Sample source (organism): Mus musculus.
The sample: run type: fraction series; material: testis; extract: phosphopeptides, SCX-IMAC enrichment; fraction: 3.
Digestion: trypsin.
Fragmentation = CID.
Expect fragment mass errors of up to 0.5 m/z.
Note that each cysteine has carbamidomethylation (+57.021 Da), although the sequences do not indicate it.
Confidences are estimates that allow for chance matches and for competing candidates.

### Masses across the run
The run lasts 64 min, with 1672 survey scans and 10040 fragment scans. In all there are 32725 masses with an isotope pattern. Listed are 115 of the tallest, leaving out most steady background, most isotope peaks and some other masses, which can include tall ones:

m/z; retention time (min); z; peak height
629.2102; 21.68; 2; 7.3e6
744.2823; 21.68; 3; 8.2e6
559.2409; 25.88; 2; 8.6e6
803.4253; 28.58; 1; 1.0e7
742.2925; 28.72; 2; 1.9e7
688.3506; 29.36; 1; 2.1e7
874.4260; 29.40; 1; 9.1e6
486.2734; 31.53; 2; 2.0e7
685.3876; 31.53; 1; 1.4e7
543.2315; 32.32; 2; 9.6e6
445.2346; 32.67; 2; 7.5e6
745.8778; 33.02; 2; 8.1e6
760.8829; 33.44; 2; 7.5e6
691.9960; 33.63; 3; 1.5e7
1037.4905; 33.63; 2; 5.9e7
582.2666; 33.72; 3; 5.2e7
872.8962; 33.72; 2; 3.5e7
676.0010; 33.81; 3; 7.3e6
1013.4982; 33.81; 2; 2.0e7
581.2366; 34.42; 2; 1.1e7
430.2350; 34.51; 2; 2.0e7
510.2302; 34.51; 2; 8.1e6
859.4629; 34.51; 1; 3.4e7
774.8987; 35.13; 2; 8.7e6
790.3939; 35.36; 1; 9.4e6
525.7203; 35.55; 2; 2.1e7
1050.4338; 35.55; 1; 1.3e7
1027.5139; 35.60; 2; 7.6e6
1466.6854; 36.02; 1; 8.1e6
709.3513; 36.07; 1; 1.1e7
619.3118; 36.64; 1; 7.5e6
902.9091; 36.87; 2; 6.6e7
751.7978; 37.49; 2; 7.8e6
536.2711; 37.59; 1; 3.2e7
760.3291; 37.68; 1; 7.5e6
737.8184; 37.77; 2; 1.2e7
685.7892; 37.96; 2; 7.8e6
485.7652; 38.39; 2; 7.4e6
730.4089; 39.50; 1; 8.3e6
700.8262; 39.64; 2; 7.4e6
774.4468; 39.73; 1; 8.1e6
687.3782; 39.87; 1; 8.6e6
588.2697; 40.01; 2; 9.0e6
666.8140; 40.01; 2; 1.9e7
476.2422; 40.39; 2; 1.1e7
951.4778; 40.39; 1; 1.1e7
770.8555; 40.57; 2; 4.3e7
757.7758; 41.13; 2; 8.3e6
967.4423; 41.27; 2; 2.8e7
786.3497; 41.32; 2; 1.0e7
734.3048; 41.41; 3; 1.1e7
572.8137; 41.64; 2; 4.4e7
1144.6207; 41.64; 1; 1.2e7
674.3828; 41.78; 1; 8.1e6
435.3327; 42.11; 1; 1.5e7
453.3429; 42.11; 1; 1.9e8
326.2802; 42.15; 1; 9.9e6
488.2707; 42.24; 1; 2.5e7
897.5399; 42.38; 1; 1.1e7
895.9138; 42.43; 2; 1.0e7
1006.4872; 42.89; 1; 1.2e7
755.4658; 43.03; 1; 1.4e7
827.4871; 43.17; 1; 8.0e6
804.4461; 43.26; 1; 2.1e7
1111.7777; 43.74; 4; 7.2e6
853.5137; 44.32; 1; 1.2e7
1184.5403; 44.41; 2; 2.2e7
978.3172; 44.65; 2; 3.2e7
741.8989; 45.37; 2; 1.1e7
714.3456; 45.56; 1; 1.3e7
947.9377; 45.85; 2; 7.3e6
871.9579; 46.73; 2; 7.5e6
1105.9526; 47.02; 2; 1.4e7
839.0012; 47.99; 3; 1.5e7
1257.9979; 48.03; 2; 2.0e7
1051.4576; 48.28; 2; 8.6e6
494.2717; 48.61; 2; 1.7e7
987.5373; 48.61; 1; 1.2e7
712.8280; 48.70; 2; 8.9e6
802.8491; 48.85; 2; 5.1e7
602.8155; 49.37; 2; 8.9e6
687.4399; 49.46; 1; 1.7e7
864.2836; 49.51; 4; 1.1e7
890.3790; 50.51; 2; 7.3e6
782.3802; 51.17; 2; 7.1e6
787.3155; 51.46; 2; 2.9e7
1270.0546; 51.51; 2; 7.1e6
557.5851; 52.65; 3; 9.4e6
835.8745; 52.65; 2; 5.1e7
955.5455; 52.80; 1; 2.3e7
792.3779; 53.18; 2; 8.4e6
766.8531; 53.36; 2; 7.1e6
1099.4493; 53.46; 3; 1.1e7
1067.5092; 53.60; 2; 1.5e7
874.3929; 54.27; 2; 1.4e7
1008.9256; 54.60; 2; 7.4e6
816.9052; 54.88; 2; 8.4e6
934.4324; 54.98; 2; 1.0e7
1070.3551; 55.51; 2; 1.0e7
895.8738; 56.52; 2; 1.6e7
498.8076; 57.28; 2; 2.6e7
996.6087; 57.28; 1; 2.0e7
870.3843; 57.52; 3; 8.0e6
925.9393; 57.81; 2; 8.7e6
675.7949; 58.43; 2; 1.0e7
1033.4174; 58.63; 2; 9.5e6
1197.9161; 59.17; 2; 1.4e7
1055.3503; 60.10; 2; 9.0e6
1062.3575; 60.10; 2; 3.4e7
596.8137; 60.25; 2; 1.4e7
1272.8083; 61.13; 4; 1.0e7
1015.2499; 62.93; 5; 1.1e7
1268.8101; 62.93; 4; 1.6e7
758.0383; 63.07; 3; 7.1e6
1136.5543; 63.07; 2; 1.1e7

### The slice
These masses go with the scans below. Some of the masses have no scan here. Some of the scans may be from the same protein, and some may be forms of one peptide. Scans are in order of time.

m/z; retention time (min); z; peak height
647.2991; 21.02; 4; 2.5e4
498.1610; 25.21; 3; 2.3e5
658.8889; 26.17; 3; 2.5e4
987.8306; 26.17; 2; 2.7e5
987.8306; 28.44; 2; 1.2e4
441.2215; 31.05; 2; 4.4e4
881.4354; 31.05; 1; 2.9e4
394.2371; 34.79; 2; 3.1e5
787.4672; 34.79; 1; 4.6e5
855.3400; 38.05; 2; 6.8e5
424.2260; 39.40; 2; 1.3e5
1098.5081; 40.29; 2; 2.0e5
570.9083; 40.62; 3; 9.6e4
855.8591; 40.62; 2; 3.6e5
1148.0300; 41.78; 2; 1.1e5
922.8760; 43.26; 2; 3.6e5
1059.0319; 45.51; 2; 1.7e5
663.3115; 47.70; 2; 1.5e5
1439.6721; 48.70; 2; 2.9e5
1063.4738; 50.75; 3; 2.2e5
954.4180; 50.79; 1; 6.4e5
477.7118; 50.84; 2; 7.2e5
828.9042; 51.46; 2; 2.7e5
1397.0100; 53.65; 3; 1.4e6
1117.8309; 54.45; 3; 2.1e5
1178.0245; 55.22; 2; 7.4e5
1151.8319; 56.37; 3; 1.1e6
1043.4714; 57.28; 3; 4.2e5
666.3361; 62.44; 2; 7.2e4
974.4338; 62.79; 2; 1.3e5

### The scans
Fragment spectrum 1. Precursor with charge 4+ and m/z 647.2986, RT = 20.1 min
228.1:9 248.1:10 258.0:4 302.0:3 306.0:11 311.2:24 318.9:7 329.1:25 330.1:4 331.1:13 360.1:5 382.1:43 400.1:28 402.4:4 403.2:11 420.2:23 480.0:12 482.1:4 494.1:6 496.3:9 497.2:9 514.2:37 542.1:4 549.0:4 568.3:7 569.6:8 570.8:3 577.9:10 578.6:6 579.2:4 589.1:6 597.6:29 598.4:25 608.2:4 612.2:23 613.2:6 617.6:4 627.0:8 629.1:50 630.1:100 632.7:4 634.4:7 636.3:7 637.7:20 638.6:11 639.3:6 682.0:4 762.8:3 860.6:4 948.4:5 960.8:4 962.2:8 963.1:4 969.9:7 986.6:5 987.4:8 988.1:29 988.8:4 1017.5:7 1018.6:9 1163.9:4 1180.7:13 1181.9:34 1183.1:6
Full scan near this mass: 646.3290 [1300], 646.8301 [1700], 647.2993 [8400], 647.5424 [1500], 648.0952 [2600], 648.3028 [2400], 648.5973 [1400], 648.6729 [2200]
Possible identities:
#1 RIS[Phospho]IGGGSCGIGGGYGSRFGGAYGSR, very low, 15%
#2 RISIGGGS[Phospho]CGIGGGYGSRFGGAYGSR, very low, 10%
#3 AVGGDS[Phospho]LNGHPVPGCASNPVACELK, very low, 5%
#4 anything else, medium, 70%
Protein: Keratin, type II cytoskeletal 6B (Krt6b, Q9Z331) (or a close relative), a common contaminant, if the peptide is right
Ion assignments (first sequence): y4 = 482.1, y6(2+) = 306.0, y20(2+) = 962.2, b12(2+) = 598.4, b21(2+) = 1017.5, b3-17 = 420.2, b13-98(2+) = 577.9

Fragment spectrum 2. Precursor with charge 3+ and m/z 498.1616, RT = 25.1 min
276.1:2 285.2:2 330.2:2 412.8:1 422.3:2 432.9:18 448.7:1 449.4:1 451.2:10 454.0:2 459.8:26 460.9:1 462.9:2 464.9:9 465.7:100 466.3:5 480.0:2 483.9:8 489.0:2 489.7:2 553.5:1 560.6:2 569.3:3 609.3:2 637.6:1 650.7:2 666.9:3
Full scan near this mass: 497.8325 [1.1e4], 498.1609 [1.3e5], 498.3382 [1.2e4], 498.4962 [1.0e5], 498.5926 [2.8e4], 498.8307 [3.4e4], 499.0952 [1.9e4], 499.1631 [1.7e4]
Possible identities: unassigned

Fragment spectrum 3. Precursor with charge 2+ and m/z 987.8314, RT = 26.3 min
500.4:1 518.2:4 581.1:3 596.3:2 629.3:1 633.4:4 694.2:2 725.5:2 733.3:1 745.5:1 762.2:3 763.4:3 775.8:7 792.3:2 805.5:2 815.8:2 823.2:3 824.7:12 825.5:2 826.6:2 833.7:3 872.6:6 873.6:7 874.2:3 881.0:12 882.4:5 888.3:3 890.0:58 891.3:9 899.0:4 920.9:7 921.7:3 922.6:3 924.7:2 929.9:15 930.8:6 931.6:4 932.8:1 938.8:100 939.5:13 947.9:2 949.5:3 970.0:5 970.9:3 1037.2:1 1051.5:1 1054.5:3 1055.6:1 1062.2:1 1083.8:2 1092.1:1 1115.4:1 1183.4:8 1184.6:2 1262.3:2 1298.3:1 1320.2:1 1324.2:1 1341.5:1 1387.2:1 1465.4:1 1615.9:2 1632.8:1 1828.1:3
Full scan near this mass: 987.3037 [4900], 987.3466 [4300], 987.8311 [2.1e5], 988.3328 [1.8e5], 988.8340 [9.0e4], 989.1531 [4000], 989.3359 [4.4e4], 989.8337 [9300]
Possible identities:
#1 [Acetyl]-ADNS[Phospho]S[Phospho]DEYEEDNKEK, high, 99%
Protein: Intraflagellar transport protein 46 homolog (Ift46, Q9DB07)
Ion assignments: y4 = 518.2, y5 = 633.4, y6 = 762.2, y7 = 891.3, y8 = 1054.5, y9 = 1183.4, b6 = 792.3, b7 = 920.9, y13-98(2+) = 824.7, y14-98(2+) = 882.4, b6-98 = 694.2, b7-98 = 823.2, parent-98(2+) = 938.8, y8 M+1 = 1055.6

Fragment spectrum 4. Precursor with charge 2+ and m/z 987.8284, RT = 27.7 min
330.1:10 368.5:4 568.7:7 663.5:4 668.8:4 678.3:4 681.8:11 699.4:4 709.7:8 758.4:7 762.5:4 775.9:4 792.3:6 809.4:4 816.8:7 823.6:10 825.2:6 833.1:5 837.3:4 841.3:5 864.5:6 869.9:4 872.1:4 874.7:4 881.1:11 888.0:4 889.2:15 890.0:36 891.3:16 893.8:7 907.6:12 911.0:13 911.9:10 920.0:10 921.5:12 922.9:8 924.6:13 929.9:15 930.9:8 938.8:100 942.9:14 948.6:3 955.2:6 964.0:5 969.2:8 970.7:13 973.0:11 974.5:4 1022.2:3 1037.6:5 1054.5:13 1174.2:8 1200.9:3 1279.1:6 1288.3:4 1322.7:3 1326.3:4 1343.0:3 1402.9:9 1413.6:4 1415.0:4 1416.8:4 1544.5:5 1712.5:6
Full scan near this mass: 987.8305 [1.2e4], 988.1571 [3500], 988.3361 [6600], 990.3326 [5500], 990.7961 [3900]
The same precursor as scan 3. Recurring here: scan 3's b6, y6, y7 and y8.
Possible identities:
#1 [Acetyl]-ADNS[Phospho]S[Phospho]DEYEEDNKEK, high, 98%
Protein: Intraflagellar transport protein 46 homolog (Ift46, Q9DB07)
Ion assignments: y6 = 762.5, y7 = 891.3, y8 = 1054.5, y12(2+) = 816.8, b6 = 792.3, y8-17 = 1037.6, parent-98(2+) = 938.8

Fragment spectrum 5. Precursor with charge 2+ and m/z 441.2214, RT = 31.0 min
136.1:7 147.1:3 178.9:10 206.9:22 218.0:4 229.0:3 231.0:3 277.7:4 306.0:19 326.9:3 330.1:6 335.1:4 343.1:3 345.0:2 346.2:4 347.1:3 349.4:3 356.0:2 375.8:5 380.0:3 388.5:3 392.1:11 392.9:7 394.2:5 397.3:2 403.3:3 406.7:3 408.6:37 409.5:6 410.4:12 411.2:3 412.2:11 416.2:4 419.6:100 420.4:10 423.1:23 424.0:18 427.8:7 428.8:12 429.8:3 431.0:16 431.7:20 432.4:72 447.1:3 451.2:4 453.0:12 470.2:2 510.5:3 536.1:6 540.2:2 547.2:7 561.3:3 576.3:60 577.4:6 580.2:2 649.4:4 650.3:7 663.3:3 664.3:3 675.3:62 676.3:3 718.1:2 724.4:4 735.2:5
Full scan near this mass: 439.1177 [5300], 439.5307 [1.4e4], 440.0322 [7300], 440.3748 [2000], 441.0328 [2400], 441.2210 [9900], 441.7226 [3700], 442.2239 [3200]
Possible identities:
#1 [Carbamyl]-YVETQAK, fairly high, 85%
#2 anything else, very low, 15%
Protein: Eukaryotic translation initiation factor 3 subunit K (Eif3k, Q9DBZ5)
Ion assignments: y1 = 147.1, y2 = 218.0, y3 = 346.2, y4 = 447.1, y5 = 576.3, y6 = 675.3, b1 = 206.9, b2 = 306.0, b4 = 536.1, b5 = 664.3, b6 = 735.2, a1 = 178.9, parent-18(2+) = 432.4, y5 M+1 = 577.4, y6 M+1 = 676.3

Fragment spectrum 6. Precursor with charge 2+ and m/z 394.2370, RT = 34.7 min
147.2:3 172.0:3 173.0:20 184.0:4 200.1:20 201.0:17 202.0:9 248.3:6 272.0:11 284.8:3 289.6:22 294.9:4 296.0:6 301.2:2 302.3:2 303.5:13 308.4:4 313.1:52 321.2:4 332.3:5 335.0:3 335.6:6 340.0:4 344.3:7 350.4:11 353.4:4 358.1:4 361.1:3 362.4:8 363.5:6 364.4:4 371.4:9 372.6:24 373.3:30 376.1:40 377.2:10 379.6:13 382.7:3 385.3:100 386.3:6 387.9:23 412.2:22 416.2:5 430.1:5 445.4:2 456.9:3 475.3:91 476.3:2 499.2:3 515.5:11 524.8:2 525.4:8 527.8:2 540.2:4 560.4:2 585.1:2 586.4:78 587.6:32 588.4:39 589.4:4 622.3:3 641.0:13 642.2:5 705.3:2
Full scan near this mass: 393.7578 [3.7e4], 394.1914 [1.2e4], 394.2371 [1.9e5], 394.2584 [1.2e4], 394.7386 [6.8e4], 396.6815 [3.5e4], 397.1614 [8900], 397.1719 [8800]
Possible identities:
#1 [Carbamyl]-GVLVQTK, fairly high, 85%
#2 anything else, very low, 15%
Protein: Histone H1t (H1-6, Q07133)
Ion assignments: y1 = 147.2, y2 = 248.3, y3 = 376.1, y4 = 475.3, y5 = 588.4, b2 = 200.1, b3 = 313.1, b4 = 412.2, b5 = 540.2, y3-18 = 358.1, a2 = 172.0, parent-18(2+) = 385.3, y3 M+1 = 377.2, y4 M+1 = 476.3, y5 M+1 = 589.4

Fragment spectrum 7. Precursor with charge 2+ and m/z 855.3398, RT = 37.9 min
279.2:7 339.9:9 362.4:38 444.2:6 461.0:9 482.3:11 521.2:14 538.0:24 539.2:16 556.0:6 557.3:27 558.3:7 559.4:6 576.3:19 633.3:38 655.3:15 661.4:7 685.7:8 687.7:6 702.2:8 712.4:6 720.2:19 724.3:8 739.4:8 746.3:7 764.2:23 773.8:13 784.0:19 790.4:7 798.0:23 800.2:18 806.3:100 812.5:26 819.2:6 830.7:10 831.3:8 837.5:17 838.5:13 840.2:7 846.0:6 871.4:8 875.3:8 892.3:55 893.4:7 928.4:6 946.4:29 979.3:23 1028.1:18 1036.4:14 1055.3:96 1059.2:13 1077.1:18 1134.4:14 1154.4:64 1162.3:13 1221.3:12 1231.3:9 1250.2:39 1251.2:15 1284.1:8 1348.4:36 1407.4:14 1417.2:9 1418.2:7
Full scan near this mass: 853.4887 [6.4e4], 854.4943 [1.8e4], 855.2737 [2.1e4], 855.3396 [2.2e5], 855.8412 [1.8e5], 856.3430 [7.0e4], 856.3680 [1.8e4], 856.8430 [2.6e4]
Possible identities:
#1 S[Phospho]GDSEVYQMGDVSQK, medium, 80%
#2 SGDS[Phospho]EVYQMGDVSQK, very low, 20%
Positional isomers that this scan does not fully resolve.
Protein: Single-stranded DNA-binding protein, mitochondrial (Ssbp1, Q9CYR0)
Ion assignments (first sequence): y3 = 362.4, y4 = 461.0, y5 = 576.3, y6 = 633.3, y7 = 764.2, y8 = 892.3, y9 = 1055.3, y10 = 1154.4, y12(2+) = 685.7, b3 = 339.9, b5 = 556.0, b6 = 655.3, b8 = 946.4, b9 = 1077.1, b10 = 1134.4, b12 = 1348.4, y4-17 = 444.2, y7-18 = 746.3, y8-17 = 875.3, b5-18 = 538.0, b6-98 = 557.3, b7-98 = 720.2, b7-18 = 800.2, b8-18 = 928.4, b9-98 = 979.3, b9-18 = 1059.2, b10-98 = 1036.4, b11-18 = 1231.3, b12-98 = 1250.2, a11 = 1221.3, a13 = 1407.4, parent-98(2+) = 806.3, b6-98 M+1 = 558.3, y8 M+1 = 893.4, b12-98 M+1 = 1251.2

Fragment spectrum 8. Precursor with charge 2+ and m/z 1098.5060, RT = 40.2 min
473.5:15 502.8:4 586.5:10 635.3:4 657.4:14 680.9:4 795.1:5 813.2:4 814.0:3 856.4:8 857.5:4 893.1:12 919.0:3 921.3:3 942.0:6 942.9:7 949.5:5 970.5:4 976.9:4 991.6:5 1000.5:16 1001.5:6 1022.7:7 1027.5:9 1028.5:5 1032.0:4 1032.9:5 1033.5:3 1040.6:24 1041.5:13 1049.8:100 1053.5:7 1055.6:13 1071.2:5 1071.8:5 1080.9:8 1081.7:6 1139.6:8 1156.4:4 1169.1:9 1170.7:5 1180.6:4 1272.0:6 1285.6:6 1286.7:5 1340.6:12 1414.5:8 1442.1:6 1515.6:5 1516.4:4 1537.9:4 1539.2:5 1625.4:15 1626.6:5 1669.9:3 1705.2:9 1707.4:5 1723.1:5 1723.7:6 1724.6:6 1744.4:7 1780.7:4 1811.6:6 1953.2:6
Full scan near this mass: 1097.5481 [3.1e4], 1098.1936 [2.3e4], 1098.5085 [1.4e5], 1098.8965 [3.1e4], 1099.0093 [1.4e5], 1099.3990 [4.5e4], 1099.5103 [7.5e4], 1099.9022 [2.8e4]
Possible identities:
#1 TVLAS[Phospho]ETEEEGNAQALGPTAK, medium, 75%
#2 TVLASET[Phospho]EEEGNAQALGPTAK, very low, 25%
Positional isomers that this scan does not fully resolve.
Protein: Treacle protein (Tcof1, O08784)
Ion assignments (first sequence): y5 = 473.5, y6 = 586.5, y7 = 657.4, y9 = 856.4, y10 = 970.5, y11 = 1027.5, y13 = 1285.6, y14 = 1414.5, y15 = 1515.6, y18(2+) = 942.0, b9 = 1040.6, b12 = 1340.6, b16 = 1723.7, b17 = 1780.7, y12-17 = 1139.6, y18-98(2+) = 893.1, y19-98(2+) = 949.5, parent-98(2+) = 1049.8, y11 M+1 = 1028.5, b9 M+1 = 1041.5, y13 M+1 = 1286.7, y15 M+1 = 1516.4, b16 M+1 = 1724.6

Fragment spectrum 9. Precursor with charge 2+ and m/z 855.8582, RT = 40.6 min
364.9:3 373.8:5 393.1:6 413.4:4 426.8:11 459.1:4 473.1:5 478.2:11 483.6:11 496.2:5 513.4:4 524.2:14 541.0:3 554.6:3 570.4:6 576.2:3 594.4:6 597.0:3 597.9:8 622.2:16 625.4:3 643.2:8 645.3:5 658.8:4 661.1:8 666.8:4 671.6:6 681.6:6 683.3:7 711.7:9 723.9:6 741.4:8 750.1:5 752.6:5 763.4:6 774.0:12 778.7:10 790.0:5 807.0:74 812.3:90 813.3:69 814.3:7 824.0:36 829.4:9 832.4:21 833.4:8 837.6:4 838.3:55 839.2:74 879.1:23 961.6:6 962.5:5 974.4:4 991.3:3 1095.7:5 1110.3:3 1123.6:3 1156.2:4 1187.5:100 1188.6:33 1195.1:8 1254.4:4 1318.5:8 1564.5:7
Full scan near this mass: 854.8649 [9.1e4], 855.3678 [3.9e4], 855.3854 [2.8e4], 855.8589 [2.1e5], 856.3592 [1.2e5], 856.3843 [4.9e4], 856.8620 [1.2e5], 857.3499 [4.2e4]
Possible identities:
#1 S[Phospho]PQMPEEPLDM[Oxidation]NVK, high, 99%
Protein: Protein Jade-3 (Jade3, Q6IE82)
Ion assignments: y5 = 622.2, y7 = 832.4, y10 = 1187.5, y10(2+) = 594.4, y11 = 1318.5, y12(2+) = 723.9, b3 = 393.1, b4 = 524.2, b6 = 750.1, b7 = 879.1, b13 = 1564.5, b9-98 = 991.3, parent-98(2+) = 807.0, y7 M+1 = 833.4, y10 M+1 = 1188.6

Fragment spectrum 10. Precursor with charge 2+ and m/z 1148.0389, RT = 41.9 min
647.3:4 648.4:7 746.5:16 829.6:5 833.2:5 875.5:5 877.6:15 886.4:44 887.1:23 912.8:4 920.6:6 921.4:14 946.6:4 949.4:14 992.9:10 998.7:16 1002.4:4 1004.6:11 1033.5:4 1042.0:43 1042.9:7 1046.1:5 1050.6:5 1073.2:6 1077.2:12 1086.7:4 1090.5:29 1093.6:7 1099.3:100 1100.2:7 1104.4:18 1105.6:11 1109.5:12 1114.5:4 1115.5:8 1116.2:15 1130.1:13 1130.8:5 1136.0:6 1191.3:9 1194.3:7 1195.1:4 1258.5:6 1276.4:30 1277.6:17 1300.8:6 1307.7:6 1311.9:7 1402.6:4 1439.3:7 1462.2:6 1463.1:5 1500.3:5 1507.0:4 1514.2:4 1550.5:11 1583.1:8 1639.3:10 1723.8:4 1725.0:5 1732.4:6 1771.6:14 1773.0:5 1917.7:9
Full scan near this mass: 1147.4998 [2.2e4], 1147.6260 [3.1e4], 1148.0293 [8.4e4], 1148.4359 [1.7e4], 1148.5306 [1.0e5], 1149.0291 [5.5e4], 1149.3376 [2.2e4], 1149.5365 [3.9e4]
Possible identities:
#1 VISGS[Phospho]PPDSVGDTGAEVTANVSR, fairly high, 95%
Protein: Synemin (Synm, Q70IV5)
Ion assignments: y6 = 647.3, y7 = 746.5, y8 = 875.5, y9 = 946.6, y11 = 1104.4, y13 = 1276.4, y18 = 1771.6, y18(2+) = 886.4, y20(2+) = 998.7, y21(2+) = 1042.0, b8 = 833.2, b12 = 1191.3, y13-18 = 1258.5, y20-98(2+) = 949.4, y21-98(2+) = 992.9, b10-98 = 921.4, b12-98 = 1093.6, b13-98 = 1194.3, b15-18 = 1402.6, b17-98 = 1550.5, b20-17 = 1917.7, parent-98(2+) = 1099.3, y11 M+1 = 1105.6, y13 M+1 = 1277.6

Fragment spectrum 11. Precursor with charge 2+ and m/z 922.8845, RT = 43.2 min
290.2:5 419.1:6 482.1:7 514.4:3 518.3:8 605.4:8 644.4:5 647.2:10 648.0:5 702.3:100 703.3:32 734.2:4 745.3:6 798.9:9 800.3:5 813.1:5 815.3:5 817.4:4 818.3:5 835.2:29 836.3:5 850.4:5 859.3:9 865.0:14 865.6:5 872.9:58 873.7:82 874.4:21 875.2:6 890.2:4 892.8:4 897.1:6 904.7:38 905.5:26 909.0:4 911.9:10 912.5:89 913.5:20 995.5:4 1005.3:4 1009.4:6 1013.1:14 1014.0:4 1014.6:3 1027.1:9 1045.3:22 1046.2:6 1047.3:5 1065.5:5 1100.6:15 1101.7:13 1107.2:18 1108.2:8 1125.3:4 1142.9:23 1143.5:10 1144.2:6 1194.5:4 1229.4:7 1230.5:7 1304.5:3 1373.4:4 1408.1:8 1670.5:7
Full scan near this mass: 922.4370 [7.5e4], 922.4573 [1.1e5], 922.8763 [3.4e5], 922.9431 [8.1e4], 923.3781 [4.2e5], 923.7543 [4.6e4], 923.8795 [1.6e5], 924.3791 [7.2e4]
Possible identities:
#1 MADS[Phospho]MESTPLPSVEDR, high, 99%
Protein: Coiled-coil domain-containing protein 77 (Ccdc77, Q9CZH8)
Ion assignments: y3 = 419.1, y4 = 518.3, y5 = 605.4, y6 = 702.3, y8 = 912.5, y10 = 1100.6, b6 = 745.3, b10 = 1143.5, y9-18 = 995.5, b6-98 = 647.2, b7-98 = 734.2, b8-98 = 835.2, b10-98 = 1045.3, b10-18 = 1125.3, b12-98 = 1229.4, parent-98(2+) = 873.7, y6 M+1 = 703.3, b8-98 M+1 = 836.3, y8 M+1 = 913.5, b10-98 M+1 = 1046.2, y10 M+1 = 1101.7

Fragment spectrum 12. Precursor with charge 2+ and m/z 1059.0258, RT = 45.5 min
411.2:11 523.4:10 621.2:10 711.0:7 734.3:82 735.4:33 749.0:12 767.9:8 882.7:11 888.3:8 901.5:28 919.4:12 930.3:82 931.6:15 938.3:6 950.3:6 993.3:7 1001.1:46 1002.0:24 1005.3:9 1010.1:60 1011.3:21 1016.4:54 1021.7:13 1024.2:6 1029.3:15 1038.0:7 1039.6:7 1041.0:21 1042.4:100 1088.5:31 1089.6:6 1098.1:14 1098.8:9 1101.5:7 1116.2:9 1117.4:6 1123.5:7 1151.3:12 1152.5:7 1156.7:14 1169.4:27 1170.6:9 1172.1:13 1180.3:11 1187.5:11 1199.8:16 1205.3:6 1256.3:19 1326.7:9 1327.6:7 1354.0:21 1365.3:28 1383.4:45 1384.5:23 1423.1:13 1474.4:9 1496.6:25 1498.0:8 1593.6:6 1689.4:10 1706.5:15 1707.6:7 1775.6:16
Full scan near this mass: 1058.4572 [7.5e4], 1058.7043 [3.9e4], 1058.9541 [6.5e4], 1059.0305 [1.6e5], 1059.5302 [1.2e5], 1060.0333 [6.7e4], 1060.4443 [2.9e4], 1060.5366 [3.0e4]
Possible identities:
#1 ELSESVQQQSAPVPLIS[Phospho]PK, high, 99%
Protein: Protein kinase C binding protein 1 (Zmynd8, Q80Y82)
Ion assignments: y3 = 411.2, y6 = 734.3, y8 = 930.3, y9 = 1001.1, y10 = 1088.5, y17(2+) = 938.3, b8 = 901.5, b9 = 1029.3, b10 = 1116.2, b11 = 1187.5, b13 = 1383.4, b15 = 1593.6, b16 = 1706.5, b11-18 = 1169.4, b13-18 = 1365.3, b17-98 = 1775.6, parent-98(2+) = 1010.1, y6 M+1 = 735.4, y9 M+1 = 1002.0, y10 M+1 = 1089.6, b11-18 M+1 = 1170.6, b13 M+1 = 1384.5, b16 M+1 = 1707.6

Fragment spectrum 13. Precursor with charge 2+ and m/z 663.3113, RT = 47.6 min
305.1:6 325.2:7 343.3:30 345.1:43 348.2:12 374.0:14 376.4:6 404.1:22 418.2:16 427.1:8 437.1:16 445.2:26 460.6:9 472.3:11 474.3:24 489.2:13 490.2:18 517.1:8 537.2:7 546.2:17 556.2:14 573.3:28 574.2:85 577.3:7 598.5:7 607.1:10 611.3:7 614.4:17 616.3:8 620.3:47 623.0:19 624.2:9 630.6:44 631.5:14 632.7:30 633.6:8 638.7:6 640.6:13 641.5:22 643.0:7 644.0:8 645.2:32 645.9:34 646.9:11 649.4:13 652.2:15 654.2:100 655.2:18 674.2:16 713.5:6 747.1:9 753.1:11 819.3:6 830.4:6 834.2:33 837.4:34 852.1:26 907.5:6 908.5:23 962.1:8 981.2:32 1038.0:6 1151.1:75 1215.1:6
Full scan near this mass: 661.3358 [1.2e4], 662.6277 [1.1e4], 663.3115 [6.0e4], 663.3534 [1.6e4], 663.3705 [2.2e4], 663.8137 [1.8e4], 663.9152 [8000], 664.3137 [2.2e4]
Possible identities:
#1 [Carbamyl]-ENMAYTVEGIR, fairly high, 90%
Protein: Cytochrome b-c1 complex subunit 2, mitochondrial (Uqcrc2, Q9DB77)
Ion assignments: y3 = 345.1, y4 = 474.3, y5 = 573.3, y6 = 674.2, y7 = 837.4, y8 = 908.5, y10(2+) = 577.3, b3 = 418.2, b4 = 489.2, b5 = 652.2, b6 = 753.1, b7 = 852.1, b8 = 981.2, y5-17 = 556.2, y7-18 = 819.3, b4-17 = 472.3, b7-18 = 834.2, parent-18(2+) = 654.2

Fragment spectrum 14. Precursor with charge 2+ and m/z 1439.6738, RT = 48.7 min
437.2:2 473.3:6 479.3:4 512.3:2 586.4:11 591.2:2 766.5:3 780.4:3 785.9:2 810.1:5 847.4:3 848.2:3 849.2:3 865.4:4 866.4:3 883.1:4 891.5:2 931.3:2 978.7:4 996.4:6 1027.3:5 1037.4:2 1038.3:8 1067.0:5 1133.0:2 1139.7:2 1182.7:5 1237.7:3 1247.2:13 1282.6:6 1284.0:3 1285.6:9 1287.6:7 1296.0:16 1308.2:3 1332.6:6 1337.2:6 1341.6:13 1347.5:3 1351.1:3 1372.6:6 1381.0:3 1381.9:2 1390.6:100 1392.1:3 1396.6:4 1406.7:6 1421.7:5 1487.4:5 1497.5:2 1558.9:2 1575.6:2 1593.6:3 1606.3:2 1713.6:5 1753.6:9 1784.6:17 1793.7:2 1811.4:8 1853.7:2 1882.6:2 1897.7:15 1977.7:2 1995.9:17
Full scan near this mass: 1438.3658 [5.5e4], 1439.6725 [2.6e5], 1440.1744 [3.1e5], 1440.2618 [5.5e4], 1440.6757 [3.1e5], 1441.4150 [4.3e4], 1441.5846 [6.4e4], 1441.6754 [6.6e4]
Possible identities:
#1 SAEPLANTVLASET[Phospho]EEEGNAQALGPTAK, low, 55%
#2 SAEPLANTVLAS[Phospho]ETEEEGNAQALGPTAK, very low, 35%
Positional isomers that this scan does not fully resolve.
Protein: Treacle protein (Tcof1, O08784)
Ion assignments (first sequence): y5 = 473.3, y6 = 586.4, y13 = 1285.6, y25(2+) = 1296.0, b10 = 996.4, b15 = 1593.6, y14-18 = 1396.6, y17-18 = 1793.7, y18-98 = 1784.6, y25-98(2+) = 1247.2, b8-18 = 766.5, b9-18 = 865.4, b15-18 = 1575.6, b20-98 or y19 = 1995.9, parent-98(2+) = 1390.6

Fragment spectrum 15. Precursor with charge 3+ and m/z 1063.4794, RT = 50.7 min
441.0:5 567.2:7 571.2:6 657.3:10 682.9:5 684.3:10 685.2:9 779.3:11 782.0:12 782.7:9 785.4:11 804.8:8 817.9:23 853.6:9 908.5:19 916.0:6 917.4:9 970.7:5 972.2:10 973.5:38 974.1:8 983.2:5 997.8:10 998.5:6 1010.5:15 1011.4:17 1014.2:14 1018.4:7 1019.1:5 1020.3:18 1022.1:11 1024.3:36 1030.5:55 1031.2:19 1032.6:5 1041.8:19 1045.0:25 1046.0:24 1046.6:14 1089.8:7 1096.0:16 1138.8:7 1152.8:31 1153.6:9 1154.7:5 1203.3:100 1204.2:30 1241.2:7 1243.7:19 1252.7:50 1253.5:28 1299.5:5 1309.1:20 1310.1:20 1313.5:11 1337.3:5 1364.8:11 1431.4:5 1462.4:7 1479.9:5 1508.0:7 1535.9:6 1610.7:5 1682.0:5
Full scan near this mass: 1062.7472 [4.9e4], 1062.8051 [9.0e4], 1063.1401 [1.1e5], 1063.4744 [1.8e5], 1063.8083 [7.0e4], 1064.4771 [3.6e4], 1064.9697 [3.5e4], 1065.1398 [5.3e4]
Possible identities:
#1 SGS[Phospho]EEIVTDAGDLQAGTSLHGS[Phospho]QELLANAR at M+2, low, 40%
#2 S[Phospho]GSEEIVTDAGDLQAGTSLHGS[Phospho]QELLANAR at M+2, very low, 35%
#3 SGS[Phospho]EEIVTDAGDLQAGTSLHGS[Phospho]Q[Deamidated]ELLANAR at M+1, very low, 5%
#4 SGS[Phospho]EEIVTDAGDLQAGTSLHGS[Phospho]QELLAN[Deamidated]AR at M+1, very low, 5%
#5 anything else, very low, 15%
Protein: Piezo-type mechanosensitive ion channel component 1 (Piezo1, E2JF22)
Ion assignments (first sequence): y6 = 657.3, y17(2+) = 917.4, y18(2+) = 973.5, y19(2+) = 1031.2, y22(2+) = 1152.8, y23(2+) = 1203.3, y24(2+) = 1252.7, y25(2+) = 1309.1, b4 = 441.0, b9 = 998.5, b16 = 1610.7, y15-98 = 1535.9, y19-18(2+) = 1022.1, y20-98(2+) = 1010.5, y24-18(2+) = 1243.7, b7-98 = 684.3, b8-98 = 785.4, parent-98(3+) = 1030.5

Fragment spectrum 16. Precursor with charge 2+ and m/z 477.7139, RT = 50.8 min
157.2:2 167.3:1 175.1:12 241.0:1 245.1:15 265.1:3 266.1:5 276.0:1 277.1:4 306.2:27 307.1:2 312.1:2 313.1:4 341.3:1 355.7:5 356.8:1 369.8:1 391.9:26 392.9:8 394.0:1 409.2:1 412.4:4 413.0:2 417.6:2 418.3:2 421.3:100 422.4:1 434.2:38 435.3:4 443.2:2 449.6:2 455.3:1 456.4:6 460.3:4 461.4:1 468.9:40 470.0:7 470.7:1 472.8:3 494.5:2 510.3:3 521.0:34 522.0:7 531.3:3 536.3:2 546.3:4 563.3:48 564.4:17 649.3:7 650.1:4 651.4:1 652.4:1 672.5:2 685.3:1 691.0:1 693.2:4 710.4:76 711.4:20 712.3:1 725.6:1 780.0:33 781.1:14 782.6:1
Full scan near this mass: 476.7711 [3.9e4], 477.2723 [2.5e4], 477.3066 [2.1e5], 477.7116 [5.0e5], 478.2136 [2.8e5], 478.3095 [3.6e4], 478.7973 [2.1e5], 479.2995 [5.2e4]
Possible identities:
#1 [Acetyl]-AMFEQMR, fairly high, 95%
Protein: Eukaryotic translation initiation factor 3 subunit K (Eif3k, Q9DBZ5)
Ion assignments: y1 = 175.1, y2 = 306.2, y3 = 434.2, y4 = 563.3, y5 = 710.4, y5(2+) = 355.7, y6(2+) = 421.3, b2 = 245.1, b5 = 649.3, y4-17 = 546.3, parent-18(2+) = 468.9, y3 M+1 = 435.3, y4 M+1 = 564.4, y5 M+1 = 711.4

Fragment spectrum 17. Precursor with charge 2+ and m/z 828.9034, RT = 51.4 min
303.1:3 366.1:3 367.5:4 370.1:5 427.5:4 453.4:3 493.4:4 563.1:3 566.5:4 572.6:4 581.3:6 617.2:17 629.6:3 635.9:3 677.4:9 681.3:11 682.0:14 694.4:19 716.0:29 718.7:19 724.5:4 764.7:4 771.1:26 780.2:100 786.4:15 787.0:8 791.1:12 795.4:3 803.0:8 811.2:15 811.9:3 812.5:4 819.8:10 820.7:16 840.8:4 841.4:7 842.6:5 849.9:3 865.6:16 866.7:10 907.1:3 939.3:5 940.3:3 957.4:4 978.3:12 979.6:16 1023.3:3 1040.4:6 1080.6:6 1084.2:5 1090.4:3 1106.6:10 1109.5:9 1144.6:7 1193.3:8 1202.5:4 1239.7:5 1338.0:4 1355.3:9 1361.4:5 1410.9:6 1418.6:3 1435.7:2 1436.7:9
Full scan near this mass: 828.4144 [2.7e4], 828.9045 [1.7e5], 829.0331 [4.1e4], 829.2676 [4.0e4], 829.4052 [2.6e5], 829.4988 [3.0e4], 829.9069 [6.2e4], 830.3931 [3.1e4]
Possible identities:
#1 AGS[Phospho]PASQLFTSNLVGK, high, 99%
Protein: Tudor domain-containing protein 5 (Tdrd5, Q5VCS6)
Ion assignments: y3 = 303.1, y6 = 617.2, y8 = 865.6, y9 = 978.3, y10 = 1106.6, y11 = 1193.3, y13(2+) = 681.3, b9 = 939.3, b10 = 1040.4, y14-98(2+) = 716.0, b5-98 = 366.1, b6-98 = 453.4, b7-98 = 581.3, b8-98 = 694.4, b9-98 = 841.4, b10-17 = 1023.3, b11-18 = 1109.5, b14-18 = 1435.7, b14-17 = 1436.7, parent-98(2+) = 780.2, parent-18(2+) = 819.8, parent-17(2+) = 820.7, y8 M+1 = 866.7, b9 M+1 = 940.3

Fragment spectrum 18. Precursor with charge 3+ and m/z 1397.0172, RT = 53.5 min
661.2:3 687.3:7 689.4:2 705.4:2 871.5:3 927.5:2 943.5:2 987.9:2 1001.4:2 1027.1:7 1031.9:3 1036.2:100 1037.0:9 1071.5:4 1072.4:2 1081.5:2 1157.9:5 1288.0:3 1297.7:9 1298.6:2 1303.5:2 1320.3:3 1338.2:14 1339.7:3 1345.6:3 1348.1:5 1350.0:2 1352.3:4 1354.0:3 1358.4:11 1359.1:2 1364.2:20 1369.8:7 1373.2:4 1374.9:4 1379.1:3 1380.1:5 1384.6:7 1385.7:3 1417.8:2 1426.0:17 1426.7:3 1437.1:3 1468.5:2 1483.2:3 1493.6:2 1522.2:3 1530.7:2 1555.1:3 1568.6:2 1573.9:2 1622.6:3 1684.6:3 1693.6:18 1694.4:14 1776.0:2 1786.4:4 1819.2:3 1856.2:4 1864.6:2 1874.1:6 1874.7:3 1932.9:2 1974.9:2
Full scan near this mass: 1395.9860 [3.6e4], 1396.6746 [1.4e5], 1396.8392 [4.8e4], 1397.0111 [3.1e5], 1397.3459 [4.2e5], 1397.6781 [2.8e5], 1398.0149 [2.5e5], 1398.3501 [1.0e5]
Possible identities: unknown

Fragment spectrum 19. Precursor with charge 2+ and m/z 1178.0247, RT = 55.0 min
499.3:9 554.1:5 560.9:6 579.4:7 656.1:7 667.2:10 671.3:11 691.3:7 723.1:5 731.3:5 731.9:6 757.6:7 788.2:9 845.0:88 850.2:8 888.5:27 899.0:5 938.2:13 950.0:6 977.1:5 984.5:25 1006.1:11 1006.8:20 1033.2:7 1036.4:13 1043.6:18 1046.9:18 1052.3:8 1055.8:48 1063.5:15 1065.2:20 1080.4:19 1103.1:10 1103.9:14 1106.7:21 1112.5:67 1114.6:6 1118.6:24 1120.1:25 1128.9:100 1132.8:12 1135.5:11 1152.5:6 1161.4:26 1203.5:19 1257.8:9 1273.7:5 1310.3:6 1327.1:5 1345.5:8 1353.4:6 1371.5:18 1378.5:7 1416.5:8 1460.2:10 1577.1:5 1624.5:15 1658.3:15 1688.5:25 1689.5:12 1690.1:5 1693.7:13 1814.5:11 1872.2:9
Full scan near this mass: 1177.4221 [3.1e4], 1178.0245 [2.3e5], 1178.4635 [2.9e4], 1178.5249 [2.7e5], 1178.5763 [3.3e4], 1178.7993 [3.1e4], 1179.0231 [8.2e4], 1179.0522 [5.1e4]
Possible identities:
#1 [Gln->pyro-Glu]-QGS[Phospho]EDSPRGPEPAPVGEEEVLL, low, 55%
#2 [Gln->pyro-Glu]-QGSEDS[Phospho]PRGPEPAPVGEEEVLL, low, 45%
Positional isomers that this scan does not fully resolve.
Protein: Isoform 2 of Calcium/calmodulin-dependent protein kinase kinase 2 (Camkk2, Q8C078-2)
Ion assignments (first sequence): y6 = 731.3, y7 = 788.2, y9 = 984.5, y11 = 1152.5, y13 = 1378.5, y16(2+) = 845.0, y17(2+) = 888.5, b6 = 667.2, b9 = 977.1, b11 = 1203.5, b13 = 1371.5, b16 = 1624.5, b21(2+) = 1112.5, b13-98 = 1273.7, b13-18 = 1353.4, b21-98(2+) = 1063.5, y10 or b20(2+) = 1055.8, parent-98(2+) = 1128.9

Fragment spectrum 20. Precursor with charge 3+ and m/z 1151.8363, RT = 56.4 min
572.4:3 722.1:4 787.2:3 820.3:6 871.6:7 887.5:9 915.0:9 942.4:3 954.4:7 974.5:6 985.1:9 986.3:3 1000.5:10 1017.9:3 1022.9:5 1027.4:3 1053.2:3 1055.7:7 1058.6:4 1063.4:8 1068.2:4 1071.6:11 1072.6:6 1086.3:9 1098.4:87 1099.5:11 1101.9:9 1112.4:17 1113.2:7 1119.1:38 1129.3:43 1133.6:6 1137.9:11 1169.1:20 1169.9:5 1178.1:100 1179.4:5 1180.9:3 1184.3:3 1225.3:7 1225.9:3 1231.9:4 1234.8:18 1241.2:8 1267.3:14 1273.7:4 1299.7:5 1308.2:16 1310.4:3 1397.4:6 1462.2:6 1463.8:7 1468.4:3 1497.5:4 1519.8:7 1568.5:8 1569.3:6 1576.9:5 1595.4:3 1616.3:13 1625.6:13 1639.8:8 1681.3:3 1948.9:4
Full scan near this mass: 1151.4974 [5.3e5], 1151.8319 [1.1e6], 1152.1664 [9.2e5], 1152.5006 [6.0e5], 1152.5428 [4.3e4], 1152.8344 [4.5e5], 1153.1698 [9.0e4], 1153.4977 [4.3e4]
Possible identities:
#1 AFS[Phospho]HDSIFIPDGGAESEQTVQAMS[Phospho]QDNILGK at M+1, medium, 70%
#2 AFSHDS[Phospho]IFIPDGGAESEQTVQAMS[Phospho]QDNILGK at M+1, very low, 25%
Positional isomers that this scan does not fully resolve.
Protein: Capping protein-inhibiting regulator of actin dynamics (Cracd, Q5PR69)
Ion assignments (first sequence): y8 = 954.4, y15(2+) = 871.6, y16(2+) = 915.0, y22(2+) = 1178.1, y23(2+) = 1234.8, y24(2+) = 1308.2, b9 = 1098.4, b11 = 1310.4, b18(2+) = 985.1, b28(2+) = 1568.5, b29(2+) = 1625.6, y10-98 = 1058.6, y20-98(2+) = 1022.9, y22-18(2+) = 1169.1, b7-18 = 820.3, b8-98 = 887.5, b9-98 = 1000.5, b23-18(2+) = 1241.2, b28-98(2+) = 1519.8, b29-18(2+) = 1616.3, y21(2+) or y22-98(2+) = 1129.3, parent-98(3+) = 1119.1, b9 M+1 = 1099.5

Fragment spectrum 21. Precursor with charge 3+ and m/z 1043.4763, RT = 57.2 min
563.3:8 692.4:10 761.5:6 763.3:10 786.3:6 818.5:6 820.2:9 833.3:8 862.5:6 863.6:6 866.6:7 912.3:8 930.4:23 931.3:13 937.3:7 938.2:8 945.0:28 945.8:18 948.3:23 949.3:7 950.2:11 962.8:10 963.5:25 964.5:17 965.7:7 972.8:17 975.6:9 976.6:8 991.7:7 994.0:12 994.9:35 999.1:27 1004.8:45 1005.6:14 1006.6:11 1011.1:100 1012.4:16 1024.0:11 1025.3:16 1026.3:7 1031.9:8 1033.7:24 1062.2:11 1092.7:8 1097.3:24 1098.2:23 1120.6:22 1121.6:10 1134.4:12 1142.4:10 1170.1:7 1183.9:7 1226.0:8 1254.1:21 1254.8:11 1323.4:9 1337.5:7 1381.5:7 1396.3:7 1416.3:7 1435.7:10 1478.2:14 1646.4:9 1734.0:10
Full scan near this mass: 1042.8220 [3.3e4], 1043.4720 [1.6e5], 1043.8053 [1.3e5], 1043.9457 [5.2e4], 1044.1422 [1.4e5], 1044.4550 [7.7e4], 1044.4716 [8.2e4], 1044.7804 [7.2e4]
Possible identities:
#1 S[Phospho]LSSS[Phospho]PQAQPPRPAELSDEEVAELFQR, low, 45%
#2 SLS[Phospho]SS[Phospho]PQAQPPRPAELSDEEVAELFQR, very low, 20%
#3 SLSS[Phospho]S[Phospho]PQAQPPRPAELSDEEVAELFQR, very low, 15%
#4 S[Phospho]LSS[Phospho]SPQAQPPRPAELSDEEVAELFQR, very low, 5%
#5 anything else, very low, 15%
Positional isomers that this scan does not fully resolve.
Protein: GRIP1-associated protein 1 (Gripap1, Q8VD04)
Ion assignments (first sequence): y4 = 563.3, y5 = 692.4, y6 = 763.3, y7 = 862.5, y8 = 991.7, y9 = 1120.6, y12 = 1435.7, y14(2+) = 818.5, y16(2+) = 945.0, y20(3+) = 761.5, y22(2+) = 1254.1, y23(2+) = 1337.5, y24(2+) = 1381.5, y25(3+) = 950.2, b18(2+) = 1004.8, b21(2+) = 1183.9, b8-98 = 820.2, b9-98 = 948.3, b11-98 = 1142.4, b22-98(2+) = 1170.1, b20(2+) or b21-98(2+) = 1134.4, parent-98(3+) = 1011.1, b9-98 M+1 = 949.3, y9 M+1 = 1121.6

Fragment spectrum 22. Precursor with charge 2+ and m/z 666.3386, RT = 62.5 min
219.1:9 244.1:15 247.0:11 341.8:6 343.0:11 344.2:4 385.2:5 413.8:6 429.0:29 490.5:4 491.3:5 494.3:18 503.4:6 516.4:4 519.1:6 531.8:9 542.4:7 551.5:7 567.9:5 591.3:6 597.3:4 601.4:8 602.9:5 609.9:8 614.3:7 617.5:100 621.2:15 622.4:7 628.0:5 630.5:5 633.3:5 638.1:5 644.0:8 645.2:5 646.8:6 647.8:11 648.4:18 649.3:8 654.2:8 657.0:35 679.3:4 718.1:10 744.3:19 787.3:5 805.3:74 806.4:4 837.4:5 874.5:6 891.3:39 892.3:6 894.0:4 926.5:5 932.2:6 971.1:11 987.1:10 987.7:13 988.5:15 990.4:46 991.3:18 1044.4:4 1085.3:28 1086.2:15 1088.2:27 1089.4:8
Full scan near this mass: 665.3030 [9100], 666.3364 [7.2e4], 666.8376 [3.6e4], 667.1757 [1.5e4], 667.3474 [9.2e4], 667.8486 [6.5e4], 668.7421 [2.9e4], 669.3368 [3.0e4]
Possible identities:
#1 FVS[Phospho]ISDLFVPK, fairly high, 95%
Protein: Rab GDP dissociation inhibitor beta (Gdi2, Q61598)
Ion assignments: y2 = 244.1, y3 = 343.0, y6 = 718.1, y7 = 805.3, y9 = 1085.3, b2 = 247.0, b3 = 413.8, b9 = 1088.2, y7-18 = 787.3, y9-98(2+) = 494.3, b4-98 = 429.0, b7-98 = 744.3, b8-98 = 891.3, b9-98 = 990.4, a2 = 219.1, parent-98(2+) = 617.5, parent-18(2+) = 657.0, y7 M+1 = 806.4, b8-98 M+1 = 892.3, b9-98 M+1 = 991.3, y9 M+1 = 1086.2

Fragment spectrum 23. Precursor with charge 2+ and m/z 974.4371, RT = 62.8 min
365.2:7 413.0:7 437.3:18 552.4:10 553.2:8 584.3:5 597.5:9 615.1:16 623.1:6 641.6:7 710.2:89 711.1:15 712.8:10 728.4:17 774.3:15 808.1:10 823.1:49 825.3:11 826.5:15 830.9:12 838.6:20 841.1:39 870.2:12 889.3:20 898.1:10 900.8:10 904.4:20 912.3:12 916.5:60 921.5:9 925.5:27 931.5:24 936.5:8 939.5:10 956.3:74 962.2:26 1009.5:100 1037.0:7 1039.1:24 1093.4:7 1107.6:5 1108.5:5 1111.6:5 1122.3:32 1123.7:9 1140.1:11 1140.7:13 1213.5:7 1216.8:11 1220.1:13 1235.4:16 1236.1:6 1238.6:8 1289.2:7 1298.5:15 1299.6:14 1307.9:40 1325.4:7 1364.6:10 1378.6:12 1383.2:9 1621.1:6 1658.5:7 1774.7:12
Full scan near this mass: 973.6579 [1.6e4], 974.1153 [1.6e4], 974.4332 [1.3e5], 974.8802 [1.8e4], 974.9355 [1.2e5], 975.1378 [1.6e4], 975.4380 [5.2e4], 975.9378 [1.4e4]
Possible identities:
#1 SLS[Phospho]ESELIGELSADFDR, low, 45%
#2 SLSES[Phospho]ELIGELSADFDR, low, 45%
#3 S[Phospho]LSESELIGELSADFDR, very low, 5%
Positional isomers that this scan does not fully resolve.
Protein: Calpastatin (Cast, P51125)
Ion assignments (first sequence): y3 = 437.3, y4 = 552.4, y5 = 623.1, y6 = 710.2, y7 = 823.1, y9 = 1009.5, y10 = 1122.3, y11 = 1235.4, y12 = 1364.6, b5 = 584.3, b7 = 826.5, b8 = 939.5, b11 = 1238.6, b12 = 1325.4, b15 = 1658.5, y15-98(2+) = 825.3, b6-98 = 615.1, b7-98 = 728.4, b7-18 = 808.1, b10-18 = 1107.6, b11-98 = 1140.7, b13-98 = 1298.5, b13-18 = 1378.6, parent-98(2+) = 925.5, y6 M+1 = 711.1, b13-98 M+1 = 1299.6

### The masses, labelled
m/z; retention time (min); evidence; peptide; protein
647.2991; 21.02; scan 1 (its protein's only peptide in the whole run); RIS[Phospho]IGGGSCGIGGGYGSRFGGAYGSR (only a guess); Krt6b (or a close relative), a contaminant, if the peptide is right (rests on one peptide)
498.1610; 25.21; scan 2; no label; -
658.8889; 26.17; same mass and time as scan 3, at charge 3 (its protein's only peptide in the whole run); [Acetyl]-ADNS[Phospho]S[Phospho]DEYEEDNKEK; Ift46 (rests on one peptide)
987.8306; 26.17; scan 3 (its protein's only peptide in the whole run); [Acetyl]-ADNS[Phospho]S[Phospho]DEYEEDNKEK; Ift46 (rests on one peptide)
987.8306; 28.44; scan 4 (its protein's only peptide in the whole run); [Acetyl]-ADNS[Phospho]S[Phospho]DEYEEDNKEK; Ift46 (rests on one peptide)
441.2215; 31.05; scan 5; [Carbamyl]-YVETQAK; Eif3k
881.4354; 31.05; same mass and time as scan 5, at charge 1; [Carbamyl]-YVETQAK; Eif3k
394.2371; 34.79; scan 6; [Carbamyl]-GVLVQTK; H1-6
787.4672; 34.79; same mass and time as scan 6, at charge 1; [Carbamyl]-GVLVQTK; H1-6
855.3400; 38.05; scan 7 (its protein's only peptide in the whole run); S[Phospho]GDSEVYQMGDVSQK (site uncertain); Ssbp1 (rests on one peptide)
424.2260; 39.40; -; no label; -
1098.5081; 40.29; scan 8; TVLAS[Phospho]ETEEEGNAQALGPTAK (site uncertain); Tcof1
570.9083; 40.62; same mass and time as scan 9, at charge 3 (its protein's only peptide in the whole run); S[Phospho]PQMPEEPLDM[Oxidation]NVK; Jade3 (rests on one peptide)
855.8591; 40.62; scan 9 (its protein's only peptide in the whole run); S[Phospho]PQMPEEPLDM[Oxidation]NVK; Jade3 (rests on one peptide)
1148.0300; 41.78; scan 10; VISGS[Phospho]PPDSVGDTGAEVTANVSR; Synm
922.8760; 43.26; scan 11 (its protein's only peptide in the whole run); MADS[Phospho]MESTPLPSVEDR; Ccdc77 (rests on one peptide)
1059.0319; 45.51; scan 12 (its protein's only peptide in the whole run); ELSESVQQQSAPVPLIS[Phospho]PK; Zmynd8 (rests on one peptide)
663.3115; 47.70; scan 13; [Carbamyl]-ENMAYTVEGIR; Uqcrc2
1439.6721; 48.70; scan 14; SAEPLANTVLASET[Phospho]EEEGNAQALGPTAK (site uncertain); Tcof1
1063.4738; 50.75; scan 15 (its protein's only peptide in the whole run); SGS[Phospho]EEIVTDAGDLQAGTSLHGS[Phospho]QELLANAR at M+2 (modification uncertain); Piezo1 (rests on one peptide)
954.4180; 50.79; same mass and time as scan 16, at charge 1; [Acetyl]-AMFEQMR; Eif3k
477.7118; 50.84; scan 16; [Acetyl]-AMFEQMR; Eif3k
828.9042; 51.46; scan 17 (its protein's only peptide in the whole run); AGS[Phospho]PASQLFTSNLVGK; Tdrd5 (rests on one peptide)
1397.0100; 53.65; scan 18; no label; -
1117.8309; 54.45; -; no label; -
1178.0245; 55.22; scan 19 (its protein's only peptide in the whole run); [Gln->pyro-Glu]-QGS[Phospho]EDSPRGPEPAPVGEEEVLL (site uncertain); Camkk2 (rests on one peptide)
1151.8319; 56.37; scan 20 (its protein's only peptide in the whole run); AFS[Phospho]HDSIFIPDGGAESEQTVQAMS[Phospho]QDNILGK at M+1 (site uncertain); Cracd (rests on one peptide)
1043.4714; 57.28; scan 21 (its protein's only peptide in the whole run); S[Phospho]LSSS[Phospho]PQAQPPRPAELSDEEVAELFQR (site uncertain); Gripap1 (rests on one peptide)
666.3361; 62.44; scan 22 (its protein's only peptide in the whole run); FVS[Phospho]ISDLFVPK; Gdi2 (rests on one peptide)
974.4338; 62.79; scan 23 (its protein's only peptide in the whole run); SLS[Phospho]ESELIGELSADFDR (site uncertain); Cast (rests on one peptide)

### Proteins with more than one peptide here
- Scans 5 and 16: 2 peptides of Eukaryotic translation initiation factor 3 subunit K (Eif3k, Q9DBZ5). These scans cover residues 2-8 and 32-38 of its 218 residues.
- Scans 8 and 14: 2 peptides of Treacle protein (Tcof1, O08784). These scans cover residues 158-185 of its 1320 residues.